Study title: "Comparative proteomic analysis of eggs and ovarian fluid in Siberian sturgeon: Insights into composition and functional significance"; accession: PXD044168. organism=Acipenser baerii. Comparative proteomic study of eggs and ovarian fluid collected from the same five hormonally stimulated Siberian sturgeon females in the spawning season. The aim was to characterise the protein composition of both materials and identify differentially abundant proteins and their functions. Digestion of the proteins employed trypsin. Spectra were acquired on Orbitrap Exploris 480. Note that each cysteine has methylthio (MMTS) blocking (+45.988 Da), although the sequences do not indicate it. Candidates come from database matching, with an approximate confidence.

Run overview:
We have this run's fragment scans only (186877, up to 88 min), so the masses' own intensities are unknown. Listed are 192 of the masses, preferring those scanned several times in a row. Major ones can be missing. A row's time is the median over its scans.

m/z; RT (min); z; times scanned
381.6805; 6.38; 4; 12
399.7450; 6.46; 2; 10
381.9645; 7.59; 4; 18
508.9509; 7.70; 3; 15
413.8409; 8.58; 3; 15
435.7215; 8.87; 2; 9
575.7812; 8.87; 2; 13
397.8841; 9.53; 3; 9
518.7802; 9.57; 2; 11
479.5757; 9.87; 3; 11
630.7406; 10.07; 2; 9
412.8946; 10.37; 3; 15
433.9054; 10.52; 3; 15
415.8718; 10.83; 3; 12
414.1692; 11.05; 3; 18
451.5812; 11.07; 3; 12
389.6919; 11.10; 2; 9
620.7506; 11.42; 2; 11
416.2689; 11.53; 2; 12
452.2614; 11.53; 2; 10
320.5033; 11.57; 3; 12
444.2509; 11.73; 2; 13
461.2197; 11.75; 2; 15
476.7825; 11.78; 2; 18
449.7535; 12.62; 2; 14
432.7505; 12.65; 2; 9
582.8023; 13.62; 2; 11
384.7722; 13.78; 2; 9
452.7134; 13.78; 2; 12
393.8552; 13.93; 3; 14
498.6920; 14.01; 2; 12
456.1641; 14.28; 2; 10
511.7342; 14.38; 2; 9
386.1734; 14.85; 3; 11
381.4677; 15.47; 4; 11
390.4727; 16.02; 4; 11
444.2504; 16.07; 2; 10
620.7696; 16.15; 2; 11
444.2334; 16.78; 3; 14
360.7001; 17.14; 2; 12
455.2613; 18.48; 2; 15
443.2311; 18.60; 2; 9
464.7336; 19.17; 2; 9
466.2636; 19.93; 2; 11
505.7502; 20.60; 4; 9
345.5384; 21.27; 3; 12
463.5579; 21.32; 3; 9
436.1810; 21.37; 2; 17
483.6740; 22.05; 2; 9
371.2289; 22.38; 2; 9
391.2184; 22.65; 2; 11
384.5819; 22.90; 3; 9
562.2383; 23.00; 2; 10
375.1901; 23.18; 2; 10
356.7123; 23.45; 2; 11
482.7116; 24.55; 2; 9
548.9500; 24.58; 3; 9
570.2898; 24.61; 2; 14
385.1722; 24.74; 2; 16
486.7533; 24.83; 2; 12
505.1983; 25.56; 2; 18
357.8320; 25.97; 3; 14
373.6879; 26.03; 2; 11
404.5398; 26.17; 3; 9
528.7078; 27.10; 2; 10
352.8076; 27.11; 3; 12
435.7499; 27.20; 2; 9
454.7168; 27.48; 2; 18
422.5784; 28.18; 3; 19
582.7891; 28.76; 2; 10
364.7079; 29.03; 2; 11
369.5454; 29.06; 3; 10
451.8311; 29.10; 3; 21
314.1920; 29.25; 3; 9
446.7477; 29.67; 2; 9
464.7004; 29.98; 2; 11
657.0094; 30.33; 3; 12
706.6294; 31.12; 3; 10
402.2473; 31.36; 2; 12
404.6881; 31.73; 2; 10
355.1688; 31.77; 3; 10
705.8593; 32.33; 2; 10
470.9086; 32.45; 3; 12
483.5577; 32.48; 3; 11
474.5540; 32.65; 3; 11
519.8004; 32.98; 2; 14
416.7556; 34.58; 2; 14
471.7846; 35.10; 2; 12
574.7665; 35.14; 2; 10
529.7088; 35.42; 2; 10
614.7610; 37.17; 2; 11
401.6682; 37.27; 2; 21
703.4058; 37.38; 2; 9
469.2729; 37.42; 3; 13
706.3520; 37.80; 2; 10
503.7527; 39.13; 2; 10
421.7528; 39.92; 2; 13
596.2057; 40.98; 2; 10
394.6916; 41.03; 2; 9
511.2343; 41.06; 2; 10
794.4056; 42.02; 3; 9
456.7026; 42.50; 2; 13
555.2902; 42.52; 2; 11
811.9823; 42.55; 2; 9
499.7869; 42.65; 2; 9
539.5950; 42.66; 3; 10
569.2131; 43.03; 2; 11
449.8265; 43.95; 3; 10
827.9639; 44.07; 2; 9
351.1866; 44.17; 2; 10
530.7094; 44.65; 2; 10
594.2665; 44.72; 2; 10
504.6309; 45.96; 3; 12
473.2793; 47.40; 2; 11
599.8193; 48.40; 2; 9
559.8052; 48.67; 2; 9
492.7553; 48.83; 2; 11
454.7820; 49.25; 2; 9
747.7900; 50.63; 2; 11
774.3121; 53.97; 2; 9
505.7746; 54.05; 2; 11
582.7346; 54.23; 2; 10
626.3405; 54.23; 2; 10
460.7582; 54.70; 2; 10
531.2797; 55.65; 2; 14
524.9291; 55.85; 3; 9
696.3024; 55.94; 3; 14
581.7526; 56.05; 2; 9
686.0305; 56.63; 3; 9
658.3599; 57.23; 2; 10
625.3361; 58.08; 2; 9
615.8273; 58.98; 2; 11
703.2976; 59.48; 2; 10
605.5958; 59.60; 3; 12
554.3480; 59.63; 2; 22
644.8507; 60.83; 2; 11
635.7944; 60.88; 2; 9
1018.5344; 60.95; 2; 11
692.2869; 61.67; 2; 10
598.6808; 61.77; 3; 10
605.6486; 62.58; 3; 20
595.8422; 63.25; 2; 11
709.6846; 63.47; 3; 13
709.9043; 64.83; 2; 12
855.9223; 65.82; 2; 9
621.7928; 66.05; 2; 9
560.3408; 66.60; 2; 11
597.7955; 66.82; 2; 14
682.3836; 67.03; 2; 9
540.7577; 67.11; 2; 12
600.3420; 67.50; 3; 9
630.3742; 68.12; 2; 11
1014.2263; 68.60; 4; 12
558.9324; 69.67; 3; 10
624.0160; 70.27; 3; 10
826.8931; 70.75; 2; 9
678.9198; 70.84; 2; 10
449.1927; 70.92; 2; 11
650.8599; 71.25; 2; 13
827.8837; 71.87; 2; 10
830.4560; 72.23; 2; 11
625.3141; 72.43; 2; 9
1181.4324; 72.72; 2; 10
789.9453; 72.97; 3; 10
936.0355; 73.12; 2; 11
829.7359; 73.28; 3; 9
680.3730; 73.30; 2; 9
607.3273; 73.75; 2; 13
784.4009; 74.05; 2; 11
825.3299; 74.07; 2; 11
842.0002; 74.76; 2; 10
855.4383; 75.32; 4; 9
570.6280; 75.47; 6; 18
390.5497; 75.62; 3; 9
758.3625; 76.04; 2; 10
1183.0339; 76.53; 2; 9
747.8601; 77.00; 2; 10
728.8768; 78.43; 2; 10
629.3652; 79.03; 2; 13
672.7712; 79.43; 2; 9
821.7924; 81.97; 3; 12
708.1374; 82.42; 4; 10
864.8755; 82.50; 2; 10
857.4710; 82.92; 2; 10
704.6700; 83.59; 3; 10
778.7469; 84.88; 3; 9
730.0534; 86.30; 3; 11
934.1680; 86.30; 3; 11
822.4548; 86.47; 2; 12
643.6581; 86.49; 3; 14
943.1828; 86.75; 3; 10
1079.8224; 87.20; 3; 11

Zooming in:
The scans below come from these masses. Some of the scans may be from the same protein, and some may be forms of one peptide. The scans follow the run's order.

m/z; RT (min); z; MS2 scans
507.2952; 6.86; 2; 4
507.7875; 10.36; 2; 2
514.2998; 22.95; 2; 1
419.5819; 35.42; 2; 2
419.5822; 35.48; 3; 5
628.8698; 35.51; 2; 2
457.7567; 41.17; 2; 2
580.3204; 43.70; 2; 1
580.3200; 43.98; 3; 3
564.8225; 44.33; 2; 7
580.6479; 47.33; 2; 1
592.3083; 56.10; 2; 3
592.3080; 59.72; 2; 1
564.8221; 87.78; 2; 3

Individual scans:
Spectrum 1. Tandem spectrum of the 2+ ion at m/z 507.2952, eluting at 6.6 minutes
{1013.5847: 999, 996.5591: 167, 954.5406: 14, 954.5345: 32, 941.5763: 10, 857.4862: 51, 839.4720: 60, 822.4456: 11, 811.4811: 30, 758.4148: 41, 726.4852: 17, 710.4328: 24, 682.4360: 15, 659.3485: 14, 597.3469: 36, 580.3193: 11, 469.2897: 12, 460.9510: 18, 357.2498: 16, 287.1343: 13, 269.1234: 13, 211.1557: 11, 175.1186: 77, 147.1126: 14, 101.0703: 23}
What each peak is: 1013.5847 (parent), 175.1186 (y1), 839.4720 (b7), 857.4862 (y7), 758.4148 (y6), 597.3469 (b5), 811.4811 (a7), 710.4328 (b6), 101.0703 (immonium Q), 682.4360 (a6), 659.3485 (y5), 287.1343 (y2-17), 469.2897 (b4), 822.4456 (b7-17), 580.3193 (b5-17)
Call: RVVNQLER
Posterior probability: 0.99
Alternative assignments: none found

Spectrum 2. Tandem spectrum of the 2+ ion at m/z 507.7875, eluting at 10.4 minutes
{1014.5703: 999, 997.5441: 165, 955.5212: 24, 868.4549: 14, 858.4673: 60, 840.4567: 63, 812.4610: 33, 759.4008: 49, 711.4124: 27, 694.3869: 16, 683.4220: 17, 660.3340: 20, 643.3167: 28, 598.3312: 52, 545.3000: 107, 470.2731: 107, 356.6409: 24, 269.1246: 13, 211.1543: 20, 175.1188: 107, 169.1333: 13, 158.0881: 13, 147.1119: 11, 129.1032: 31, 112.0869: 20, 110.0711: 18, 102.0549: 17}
Relative to scan 1, this peptide measures about 0.98 Da heavier. Shared peaks include scan 1's y1. Shifted by that mass: scan 1's b4 to 470.2731, b5 to 598.3312, b6 to 711.4124, b7 to 840.4567, y5 to 660.3340.
What each peak is: 1014.5703 (parent), 175.1188 (y1), 545.3000 (y4), 470.2731 (b4), 840.4567 (b7), 858.4673 (y7), 598.3312 (b5), 759.4008 (y6), 812.4610 (a7), 711.4124 (b6), 660.3340 (y5), 112.0869 (immonium R-17), 102.0549 (immonium E), 683.4220 (a6), 694.3869 (b6-17)
Call: RVVN(+0.98)QLER
Posterior probability: 0.99
Alternative assignments: none found

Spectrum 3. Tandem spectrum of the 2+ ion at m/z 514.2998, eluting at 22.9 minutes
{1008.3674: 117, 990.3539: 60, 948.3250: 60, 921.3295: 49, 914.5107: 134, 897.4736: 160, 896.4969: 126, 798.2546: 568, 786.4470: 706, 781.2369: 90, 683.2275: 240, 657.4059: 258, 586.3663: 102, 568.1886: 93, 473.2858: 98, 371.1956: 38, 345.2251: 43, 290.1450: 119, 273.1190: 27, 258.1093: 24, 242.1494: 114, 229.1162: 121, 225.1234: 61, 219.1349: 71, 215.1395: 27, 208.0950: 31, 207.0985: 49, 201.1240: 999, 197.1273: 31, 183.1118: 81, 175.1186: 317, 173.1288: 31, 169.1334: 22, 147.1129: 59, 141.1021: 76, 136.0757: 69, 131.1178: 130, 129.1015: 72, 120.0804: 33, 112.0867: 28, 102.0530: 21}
What each peak is: 786.4470 (y7), 175.1186 (y1), 657.4059 (y6), 897.4736 (y8-17), 914.5107 (y8), 896.4969 (y8-18), 242.1494 (b2), 586.3663 (y5), 473.2858 (y4), 225.1234 (b2-17), 345.2251 (y3), 371.1956 (b3), 112.0867 (immonium R-17)
Call: IQEALQAVR
Posterior probability: 0.99
Alternative assignments: none found

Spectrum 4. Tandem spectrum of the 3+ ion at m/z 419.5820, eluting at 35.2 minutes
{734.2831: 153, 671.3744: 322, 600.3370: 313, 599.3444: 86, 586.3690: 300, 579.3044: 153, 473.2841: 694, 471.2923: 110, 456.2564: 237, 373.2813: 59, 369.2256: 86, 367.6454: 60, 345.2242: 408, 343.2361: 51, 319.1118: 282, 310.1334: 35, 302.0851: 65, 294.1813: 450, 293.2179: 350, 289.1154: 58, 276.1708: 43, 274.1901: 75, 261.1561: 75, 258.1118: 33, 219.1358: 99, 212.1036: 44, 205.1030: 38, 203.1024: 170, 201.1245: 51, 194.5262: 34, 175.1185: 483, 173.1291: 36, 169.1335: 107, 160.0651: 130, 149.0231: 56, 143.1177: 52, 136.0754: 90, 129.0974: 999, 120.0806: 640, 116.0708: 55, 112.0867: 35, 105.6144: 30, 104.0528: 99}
Against scan 3, this peptide measures about 229.14 Da heavier. The peaks in common include that scan's y1, y3, y4 and y5. Moved by the same mass: that scan's b2 to 471.2923 (b4 here), b3 to 600.3370 (b5 here).
What each peak is: 473.2841 (y4), 175.1185 (y1), 345.2242 (y3), 671.3744 (b6), 600.3370 (b5), 586.3690 (y5), 456.2564 (y4-17), 471.2923 (b4), 274.1901 (y2), 343.2361 (b3), 112.0867 (immonium R-17)
Call: KTIQEALQAVR
Posterior probability: 0.99
Alternative assignments: none found

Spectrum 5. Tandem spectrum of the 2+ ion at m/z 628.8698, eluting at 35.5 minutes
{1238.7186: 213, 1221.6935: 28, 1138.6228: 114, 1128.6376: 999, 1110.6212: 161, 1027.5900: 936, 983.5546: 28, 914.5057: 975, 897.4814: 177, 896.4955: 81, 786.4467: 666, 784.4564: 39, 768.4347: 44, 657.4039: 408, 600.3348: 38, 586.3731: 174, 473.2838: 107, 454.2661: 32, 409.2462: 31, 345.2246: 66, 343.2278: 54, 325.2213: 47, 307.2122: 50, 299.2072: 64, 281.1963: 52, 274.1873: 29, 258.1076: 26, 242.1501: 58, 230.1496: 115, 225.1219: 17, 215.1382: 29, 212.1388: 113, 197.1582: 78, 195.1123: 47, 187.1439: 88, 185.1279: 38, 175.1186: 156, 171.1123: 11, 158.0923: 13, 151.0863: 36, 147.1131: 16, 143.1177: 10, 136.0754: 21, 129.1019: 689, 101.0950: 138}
Same neutral mass as scan 4, at another charge and at about the same time. The peaks in common include scan 4's b5, y1, y2, y3, y4 and y5.
What each peak is: 1128.6376 (y10), 914.5057 (y8), 1027.5900 (y9), 786.4467 (y7), 657.4039 (y6), 897.4814 (y8-17), 586.3731 (y5), 1110.6212 (y10-18), 175.1186 (y1), 230.1496 (b2), 212.1388 (b2-18), 473.2838 (y4), 187.1439 (internal TI-28), 896.4955 (y8-18), 345.2246 (y3), 242.1501 (internal IQ), 325.2213 (b3-18), 768.4347 (y7-18), 784.4564 (b7), 185.1279 (internal AL), 600.3348 (b5), 454.2661 (b4-17), 215.1382 (internal TI), 274.1873 (y2), 983.5546 (b9), 258.1076 (internal QE), 158.0923 (y1-17), 171.1123 (internal AV), 143.1177 (internal AV-28)
Call: KTIQEALQAVR
Posterior probability: 0.99
Alternative assignments: none found

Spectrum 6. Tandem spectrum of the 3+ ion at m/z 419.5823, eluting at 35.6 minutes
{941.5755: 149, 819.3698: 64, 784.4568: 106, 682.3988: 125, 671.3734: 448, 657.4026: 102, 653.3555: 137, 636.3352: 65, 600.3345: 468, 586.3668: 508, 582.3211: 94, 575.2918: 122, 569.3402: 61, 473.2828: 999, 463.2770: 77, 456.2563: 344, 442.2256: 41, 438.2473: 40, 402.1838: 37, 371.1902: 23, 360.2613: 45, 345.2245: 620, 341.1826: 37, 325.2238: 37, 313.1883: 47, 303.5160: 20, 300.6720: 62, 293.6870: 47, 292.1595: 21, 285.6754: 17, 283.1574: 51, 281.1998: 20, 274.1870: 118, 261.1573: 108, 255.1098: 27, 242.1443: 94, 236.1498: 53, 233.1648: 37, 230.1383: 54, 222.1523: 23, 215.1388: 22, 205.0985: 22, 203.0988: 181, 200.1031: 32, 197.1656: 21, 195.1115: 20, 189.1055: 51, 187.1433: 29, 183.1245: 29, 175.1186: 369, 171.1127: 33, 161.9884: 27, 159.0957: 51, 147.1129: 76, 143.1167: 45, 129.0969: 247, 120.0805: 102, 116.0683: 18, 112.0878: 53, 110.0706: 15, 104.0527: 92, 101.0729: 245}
Same neutral mass as scan 5, at another charge and at about the same time. Shared peaks include that scan's b5, b7, y1, y2, y3, y4, y5 and y6.
What each peak is: 473.2828 (y4), 345.2245 (y3), 586.3668 (y5), 600.3345 (b5), 671.3734 (b6), 175.1186 (y1), 456.2563 (y4-17), 653.3555 (b6-18), 274.1870 (y2), 784.4568 (b7), 657.4026 (y6), 582.3211 (b5-18), 300.6720 (b5^2), 569.3402 (y5-17), 236.1498 (b4^2), 112.0878 (immonium R-17), 313.1883 (internal ALQ), 293.6870 (y5^2), 143.1167 (internal AV-28), 325.2238 (b3-18), 171.1127 (internal AV), 200.1031 (internal QA), 187.1433 (internal TI-28), 371.1902 (internal IQE), 215.1388 (internal TI), 292.1595 (b5-17^2)
Call: KTIQEALQAVR
Posterior probability: 0.99
Alternative assignments: none found

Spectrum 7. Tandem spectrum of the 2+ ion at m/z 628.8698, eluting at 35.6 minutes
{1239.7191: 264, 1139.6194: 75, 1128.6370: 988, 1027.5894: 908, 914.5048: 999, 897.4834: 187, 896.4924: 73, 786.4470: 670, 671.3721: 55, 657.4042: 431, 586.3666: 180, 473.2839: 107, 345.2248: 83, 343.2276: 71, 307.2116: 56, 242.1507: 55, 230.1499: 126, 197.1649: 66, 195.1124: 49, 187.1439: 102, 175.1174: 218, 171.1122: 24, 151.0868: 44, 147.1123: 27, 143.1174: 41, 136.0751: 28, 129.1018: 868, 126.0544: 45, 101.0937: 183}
The same precursor as scan 5 and at about the same time. Recurring here: scan 5's y3, y4, y5, y6, y7, y8, y9 and y10.
What each peak is: 914.5048 (y8), 1128.6370 (y10), 1027.5894 (y9), 786.4470 (y7), 657.4042 (y6), 175.1174 (y1), 897.4834 (y8-17), 586.3666 (y5), 230.1499 (b2), 473.2839 (y4), 345.2248 (y3), 896.4924 (y8-18), 242.1507 (internal IQ), 671.3721 (b6), 143.1174 (internal AV-28), 171.1122 (internal AV)
Call: KTIQEALQAVR
Posterior probability: 0.99
Alternative assignments: none found

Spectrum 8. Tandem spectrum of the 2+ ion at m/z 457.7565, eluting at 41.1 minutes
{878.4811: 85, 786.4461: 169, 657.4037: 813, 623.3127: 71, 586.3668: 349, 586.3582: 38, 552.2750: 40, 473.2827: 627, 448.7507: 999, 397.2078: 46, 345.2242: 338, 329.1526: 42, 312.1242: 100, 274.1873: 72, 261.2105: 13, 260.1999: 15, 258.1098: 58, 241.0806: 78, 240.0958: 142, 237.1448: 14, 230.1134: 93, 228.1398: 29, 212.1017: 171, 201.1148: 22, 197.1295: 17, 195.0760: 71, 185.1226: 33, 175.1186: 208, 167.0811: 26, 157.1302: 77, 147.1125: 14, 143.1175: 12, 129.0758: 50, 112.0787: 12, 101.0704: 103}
Compared with scan 3, this peptide measures about 113.09 Da lighter. Recurring here: scan 3's y1, y3, y4, y5, y6 and y7. Shifted by that mass: that scan's b3 to 258.1098 (b2 here).
What each peak is: 448.7507 (parent-18^2), 657.4037 (y6), 473.2827 (y4), 586.3668 (y5), 345.2242 (y3), 175.1186 (y1), 786.4461 (y7), 240.0958 (b2-18), 101.0704 (a1), 230.1134 (a2), 241.0806 (b2-17), 274.1873 (y2), 623.3127 (b6-18), 258.1098 (b2), 552.2750 (b5-18), 237.1448 (y4^2)
Call: QEALQAVR
Posterior probability: 0.99
Alternative assignments: none found

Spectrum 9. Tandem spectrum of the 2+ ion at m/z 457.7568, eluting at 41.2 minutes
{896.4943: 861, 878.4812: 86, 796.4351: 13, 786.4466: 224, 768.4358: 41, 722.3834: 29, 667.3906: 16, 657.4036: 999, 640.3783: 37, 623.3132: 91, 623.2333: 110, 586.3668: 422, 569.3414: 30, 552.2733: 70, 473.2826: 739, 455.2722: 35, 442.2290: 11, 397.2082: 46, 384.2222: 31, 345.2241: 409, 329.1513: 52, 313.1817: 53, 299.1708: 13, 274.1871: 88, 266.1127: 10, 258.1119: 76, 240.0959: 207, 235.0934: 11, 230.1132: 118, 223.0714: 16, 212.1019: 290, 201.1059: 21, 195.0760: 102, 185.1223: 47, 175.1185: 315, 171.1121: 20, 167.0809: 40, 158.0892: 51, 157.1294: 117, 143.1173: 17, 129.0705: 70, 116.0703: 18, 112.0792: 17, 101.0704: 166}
The same precursor as scan 8 and at about the same time. Recurring here: that scan's y1, y2, y3, y4, y5, y6 and y7.
What each peak is: 657.4036 (y6), 473.2826 (y4), 586.3668 (y5), 345.2241 (y3), 175.1185 (y1), 786.4466 (y7), 240.0959 (b2-18), 101.0704 (a1), 230.1132 (a2), 623.3132 (b6-18), 274.1871 (y2), 552.2733 (b5-18), 768.4358 (y7-18), 640.3783 (y6-17), 455.2722 (y4-18), 384.2222 (internal ALQA), 569.3414 (y5-17), 722.3834 (b7-18), 171.1121 (internal AV), 143.1173 (internal AV-28), 299.1708 (internal QAV), 442.2290 (b4)
Call: QEALQAVR
Posterior probability: 0.99
Alternative assignments: none found

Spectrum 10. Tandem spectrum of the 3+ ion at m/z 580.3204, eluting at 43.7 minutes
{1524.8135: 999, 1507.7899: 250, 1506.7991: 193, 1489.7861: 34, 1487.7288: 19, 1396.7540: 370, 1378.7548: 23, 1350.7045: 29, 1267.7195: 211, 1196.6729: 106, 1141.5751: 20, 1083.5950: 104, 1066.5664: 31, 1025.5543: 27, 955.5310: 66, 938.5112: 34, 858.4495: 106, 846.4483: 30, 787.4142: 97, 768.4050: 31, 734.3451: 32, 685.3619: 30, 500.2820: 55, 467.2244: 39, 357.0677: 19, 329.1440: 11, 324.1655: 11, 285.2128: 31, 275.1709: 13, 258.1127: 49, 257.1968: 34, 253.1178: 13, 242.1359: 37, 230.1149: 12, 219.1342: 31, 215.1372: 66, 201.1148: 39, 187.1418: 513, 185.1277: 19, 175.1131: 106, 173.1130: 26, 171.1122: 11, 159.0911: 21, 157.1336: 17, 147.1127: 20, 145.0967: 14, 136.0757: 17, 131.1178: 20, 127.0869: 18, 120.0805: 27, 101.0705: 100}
What each peak is: 1524.8135 (y13), 187.1418 (a2), 1396.7540 (y12), 1507.7899 (y13-17), 1267.7195 (y11), 1506.7991 (y13-18), 1196.6729 (y10), 1083.5950 (y9), 101.0705 (immonium Q), 215.1372 (b2), 955.5310 (y8), 500.2820 (y4), 938.5112 (y8-17), 768.4050 (y6-17), 1066.5664 (y9-17), 1378.7548 (y12-18), 185.1277 (internal AL), 157.1336 (internal AL-28), 329.1440 (internal QEA), 171.1122 (internal AV)
Call: TIQEALQAVREPVER
Posterior probability: 0.99
Alternative assignments: none found

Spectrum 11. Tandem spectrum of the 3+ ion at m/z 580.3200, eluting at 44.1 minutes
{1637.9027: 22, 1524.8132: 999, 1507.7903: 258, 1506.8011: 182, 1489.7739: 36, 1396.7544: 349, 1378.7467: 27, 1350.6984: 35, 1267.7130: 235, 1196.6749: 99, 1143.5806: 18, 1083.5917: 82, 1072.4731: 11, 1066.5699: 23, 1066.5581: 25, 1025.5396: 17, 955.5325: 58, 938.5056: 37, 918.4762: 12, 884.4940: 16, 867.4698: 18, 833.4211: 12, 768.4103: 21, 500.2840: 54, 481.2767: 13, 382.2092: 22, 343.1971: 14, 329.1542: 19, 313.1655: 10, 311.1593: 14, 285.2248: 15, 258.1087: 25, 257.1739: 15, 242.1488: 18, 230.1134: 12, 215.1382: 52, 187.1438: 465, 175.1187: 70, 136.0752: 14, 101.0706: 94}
Same precursor as scan 10 and at about the same time. The peaks in common include that scan's b2, y4, y8, y9, y10, y11, y12 and y13.
What each peak is: 1524.8132 (y13), 187.1438 (a2), 1396.7544 (y12), 1507.7903 (y13-17), 1267.7130 (y11), 1506.8011 (y13-18), 1196.6749 (y10), 101.0706 (immonium Q), 1083.5917 (y9), 175.1187 (y1), 955.5325 (y8), 500.2840 (y4), 215.1382 (b2), 938.5056 (y8-17), 1378.7467 (y12-18), 1066.5581 (y9-17), 258.1087 (internal QE), 1637.9027 (y14), 867.4698 (y7-17), 242.1488 (internal IQ), 884.4940 (y7), 343.1971 (b3), 230.1134 (internal QE-28)
Call: TIQEALQAVREPVER
Posterior probability: 0.99
Alternative assignments: none found

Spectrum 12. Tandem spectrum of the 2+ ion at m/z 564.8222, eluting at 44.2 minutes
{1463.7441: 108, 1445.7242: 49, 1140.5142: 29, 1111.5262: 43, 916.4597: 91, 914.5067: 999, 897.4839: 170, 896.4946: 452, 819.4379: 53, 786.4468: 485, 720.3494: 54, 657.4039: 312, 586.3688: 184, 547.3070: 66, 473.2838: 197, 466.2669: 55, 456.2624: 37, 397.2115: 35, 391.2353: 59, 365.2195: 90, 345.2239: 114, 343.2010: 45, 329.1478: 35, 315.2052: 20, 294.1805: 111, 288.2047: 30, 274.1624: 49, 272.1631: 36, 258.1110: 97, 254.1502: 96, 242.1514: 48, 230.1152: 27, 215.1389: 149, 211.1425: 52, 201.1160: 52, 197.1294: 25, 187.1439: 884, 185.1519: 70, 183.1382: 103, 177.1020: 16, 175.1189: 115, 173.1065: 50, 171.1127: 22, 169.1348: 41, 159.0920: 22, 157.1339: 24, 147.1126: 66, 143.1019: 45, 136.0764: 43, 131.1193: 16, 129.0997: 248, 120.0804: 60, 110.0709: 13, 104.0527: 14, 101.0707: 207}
Against scan 3, this peptide measures about 101.04 Da heavier. Shared peaks include that scan's y1, y3, y4, y5, y6, y7 and y8. Moved by the same mass: scan 3's b2 to 343.2010 (b3 here).
What each peak is: 914.5067 (y8), 187.1439 (a2), 786.4468 (y7), 896.4946 (y8-18), 657.4039 (y6), 101.0707 (immonium Q), 473.2838 (y4), 586.3688 (y5), 897.4839 (y8-17), 215.1389 (b2), 175.1189 (y1), 345.2239 (y3), 258.1110 (internal QE), 242.1514 (internal IQ), 343.2010 (b3), 329.1478 (internal QEA), 230.1152 (internal QE-28), 197.1294 (b2-18), 171.1127 (internal AV), 315.2052 (a3)
Call: TIQEALQAVR
Posterior probability: 0.99
Alternative assignments: none found

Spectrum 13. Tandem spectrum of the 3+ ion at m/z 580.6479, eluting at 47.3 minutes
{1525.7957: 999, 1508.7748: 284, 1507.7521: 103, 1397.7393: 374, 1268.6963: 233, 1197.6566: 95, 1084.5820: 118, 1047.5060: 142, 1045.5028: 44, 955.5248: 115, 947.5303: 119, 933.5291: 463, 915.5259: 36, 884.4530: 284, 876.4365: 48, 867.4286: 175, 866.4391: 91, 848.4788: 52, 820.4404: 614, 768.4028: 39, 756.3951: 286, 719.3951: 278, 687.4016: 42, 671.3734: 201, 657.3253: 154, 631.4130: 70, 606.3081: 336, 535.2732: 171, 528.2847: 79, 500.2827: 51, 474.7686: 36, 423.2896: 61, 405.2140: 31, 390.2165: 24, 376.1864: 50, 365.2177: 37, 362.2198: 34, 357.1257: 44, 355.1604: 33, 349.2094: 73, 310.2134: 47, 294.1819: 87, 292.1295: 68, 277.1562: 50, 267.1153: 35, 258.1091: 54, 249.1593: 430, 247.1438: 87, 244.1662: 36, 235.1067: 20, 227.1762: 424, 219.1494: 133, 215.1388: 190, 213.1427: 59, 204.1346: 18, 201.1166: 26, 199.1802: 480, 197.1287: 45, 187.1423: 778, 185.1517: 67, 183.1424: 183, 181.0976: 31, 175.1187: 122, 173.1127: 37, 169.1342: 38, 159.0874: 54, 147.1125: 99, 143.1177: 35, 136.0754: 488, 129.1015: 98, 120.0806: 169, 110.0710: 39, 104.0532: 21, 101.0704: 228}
Relative to scan 10, this peptide measures about 0.98 Da heavier. The peaks in common include that scan's b2 and y4. Shifted by that mass: scan 10's y9 to 1084.5820, y10 to 1197.6566, y11 to 1268.6963, y12 to 1397.7393, y13 to 1525.7957.
What each peak is: 1525.7957 (y13), 187.1423 (a2), 1397.7393 (y12), 1508.7748 (y13-17), 1268.6963 (y11), 101.0704 (immonium Q), 215.1388 (b2), 175.1187 (y1), 1084.5820 (y9), 1197.6566 (y10), 500.2827 (y4), 197.1287 (b2-18), 768.4028 (y6-17)
Call: TIQEALQ(+0.98)AVREPVER
Posterior probability: 0.98
Alternative assignments: none found

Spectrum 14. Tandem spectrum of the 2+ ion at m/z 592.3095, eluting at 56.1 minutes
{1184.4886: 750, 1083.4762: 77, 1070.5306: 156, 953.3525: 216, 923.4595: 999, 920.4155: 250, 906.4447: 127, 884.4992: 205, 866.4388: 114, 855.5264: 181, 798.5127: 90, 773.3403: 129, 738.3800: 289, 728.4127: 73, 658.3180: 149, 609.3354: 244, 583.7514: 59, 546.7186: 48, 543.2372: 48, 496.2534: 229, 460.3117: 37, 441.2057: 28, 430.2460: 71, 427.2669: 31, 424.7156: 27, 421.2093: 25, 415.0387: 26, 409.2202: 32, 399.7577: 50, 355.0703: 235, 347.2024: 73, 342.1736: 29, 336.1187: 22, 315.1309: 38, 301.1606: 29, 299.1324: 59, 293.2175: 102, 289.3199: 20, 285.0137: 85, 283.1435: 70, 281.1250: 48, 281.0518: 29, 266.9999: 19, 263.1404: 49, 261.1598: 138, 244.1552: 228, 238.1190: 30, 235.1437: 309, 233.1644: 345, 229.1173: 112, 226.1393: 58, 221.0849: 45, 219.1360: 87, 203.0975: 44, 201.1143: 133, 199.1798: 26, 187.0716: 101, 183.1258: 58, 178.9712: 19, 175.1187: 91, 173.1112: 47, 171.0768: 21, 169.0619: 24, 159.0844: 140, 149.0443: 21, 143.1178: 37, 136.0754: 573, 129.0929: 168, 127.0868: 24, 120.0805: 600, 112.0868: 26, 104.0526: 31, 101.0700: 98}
What each peak is: 923.4595 (y8), 120.0805 (immonium F), 233.1644 (a2), 738.3800 (y6), 609.3354 (y5), 496.2534 (y4), 1070.5306 (y9), 261.1598 (b2), 866.4388 (y7), 101.0700 (immonium Q), 175.1187 (y1), 315.1309 (internal GQE), 409.2202 (y3), 424.7156 (y7-18^2), 112.0868 (immonium R-17)
Call: LFGQEISFSR
Posterior probability: 0.99
Alternative assignments: none found

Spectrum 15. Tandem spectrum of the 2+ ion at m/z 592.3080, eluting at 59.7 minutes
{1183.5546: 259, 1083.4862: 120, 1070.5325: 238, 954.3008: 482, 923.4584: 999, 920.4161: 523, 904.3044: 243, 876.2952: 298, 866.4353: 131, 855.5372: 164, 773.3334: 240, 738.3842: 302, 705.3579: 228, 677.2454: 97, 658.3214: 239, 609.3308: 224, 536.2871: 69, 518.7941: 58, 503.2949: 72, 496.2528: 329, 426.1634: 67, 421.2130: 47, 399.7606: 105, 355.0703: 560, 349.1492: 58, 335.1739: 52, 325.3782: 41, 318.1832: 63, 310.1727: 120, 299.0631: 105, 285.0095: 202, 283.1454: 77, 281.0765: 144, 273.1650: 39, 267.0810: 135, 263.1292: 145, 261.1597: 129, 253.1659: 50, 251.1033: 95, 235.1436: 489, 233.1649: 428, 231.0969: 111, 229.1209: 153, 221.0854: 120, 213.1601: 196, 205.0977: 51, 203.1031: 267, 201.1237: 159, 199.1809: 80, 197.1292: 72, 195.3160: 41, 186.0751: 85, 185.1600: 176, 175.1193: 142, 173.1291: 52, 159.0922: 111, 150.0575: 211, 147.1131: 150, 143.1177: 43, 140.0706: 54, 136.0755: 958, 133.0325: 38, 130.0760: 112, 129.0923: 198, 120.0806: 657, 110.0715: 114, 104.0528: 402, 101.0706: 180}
The same precursor as scan 14, but 4 min later. The peaks in common include that scan's b2, y1, y4, y5, y6, y7, y8 and y9.
What each peak is: 923.4584 (y8), 120.0806 (immonium F), 233.1649 (a2), 496.2528 (y4), 738.3842 (y6), 1070.5325 (y9), 609.3308 (y5), 101.0706 (immonium Q), 175.1193 (y1), 866.4353 (y7), 261.1597 (b2), 318.1832 (b3)
Call: LFGQEISFSR
Posterior probability: 0.99
Alternative assignments: none found

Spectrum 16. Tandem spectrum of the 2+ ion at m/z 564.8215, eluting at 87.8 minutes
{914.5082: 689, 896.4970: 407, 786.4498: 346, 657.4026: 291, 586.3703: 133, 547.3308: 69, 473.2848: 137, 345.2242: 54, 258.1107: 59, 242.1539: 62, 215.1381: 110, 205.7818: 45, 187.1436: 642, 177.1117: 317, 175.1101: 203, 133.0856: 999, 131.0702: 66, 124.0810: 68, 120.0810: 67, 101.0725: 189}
Same precursor as scan 12, but 44 min later. The peaks in common include that scan's b2, y3, y4, y5, y6, y7 and y8.
What each peak is: 914.5082 (y8), 187.1436 (a2), 896.4970 (y8-18), 786.4498 (y7), 657.4026 (y6), 101.0725 (immonium Q), 473.2848 (y4), 586.3703 (y5), 215.1381 (b2), 258.1107 (internal QE), 345.2242 (y3)
Call: TIQEALQAVR
Posterior probability: 0.99
Alternative assignments: none found

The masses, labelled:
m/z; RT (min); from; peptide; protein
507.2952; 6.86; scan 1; RVVNQLER; Vitellogenin (E1AW13)
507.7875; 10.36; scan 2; RVVN(+0.98)QLER; Vitellogenin (E1AW13)
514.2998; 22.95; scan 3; IQEALQAVR; Vitellogenin (E1AW13)
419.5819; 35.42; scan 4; KTIQEALQAVR; Vitellogenin (E1AW13)
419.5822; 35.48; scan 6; KTIQEALQAVR; Vitellogenin (E1AW13)
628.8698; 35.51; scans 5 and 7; KTIQEALQAVR; Vitellogenin (E1AW13)
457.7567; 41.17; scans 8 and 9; QEALQAVR; Vitellogenin (E1AW13)
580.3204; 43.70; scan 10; TIQEALQAVREPVER; Vitellogenin (E1AW13)
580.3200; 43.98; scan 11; TIQEALQAVREPVER; Vitellogenin (E1AW13)
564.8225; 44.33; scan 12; TIQEALQAVR; Vitellogenin (E1AW13)
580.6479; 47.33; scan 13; TIQEALQ(+0.98)AVREPVER; Vitellogenin (E1AW13)
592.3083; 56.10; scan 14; LFGQEISFSR; Vitellogenin (E1AW13)
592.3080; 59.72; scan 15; LFGQEISFSR; Vitellogenin (E1AW13)
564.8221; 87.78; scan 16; TIQEALQAVR; Vitellogenin (E1AW13)

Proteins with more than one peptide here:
- Scans 1, 2, 3, 4, 5, 6, 7, 8, 9, 10, 11, 12, 13, 14, 15 and 16: 7 peptides of Vitellogenin (E1AW13, Acipenser baerii). These scans cover residues 718-727, 731-746 and 752-759 of its 1669 residues.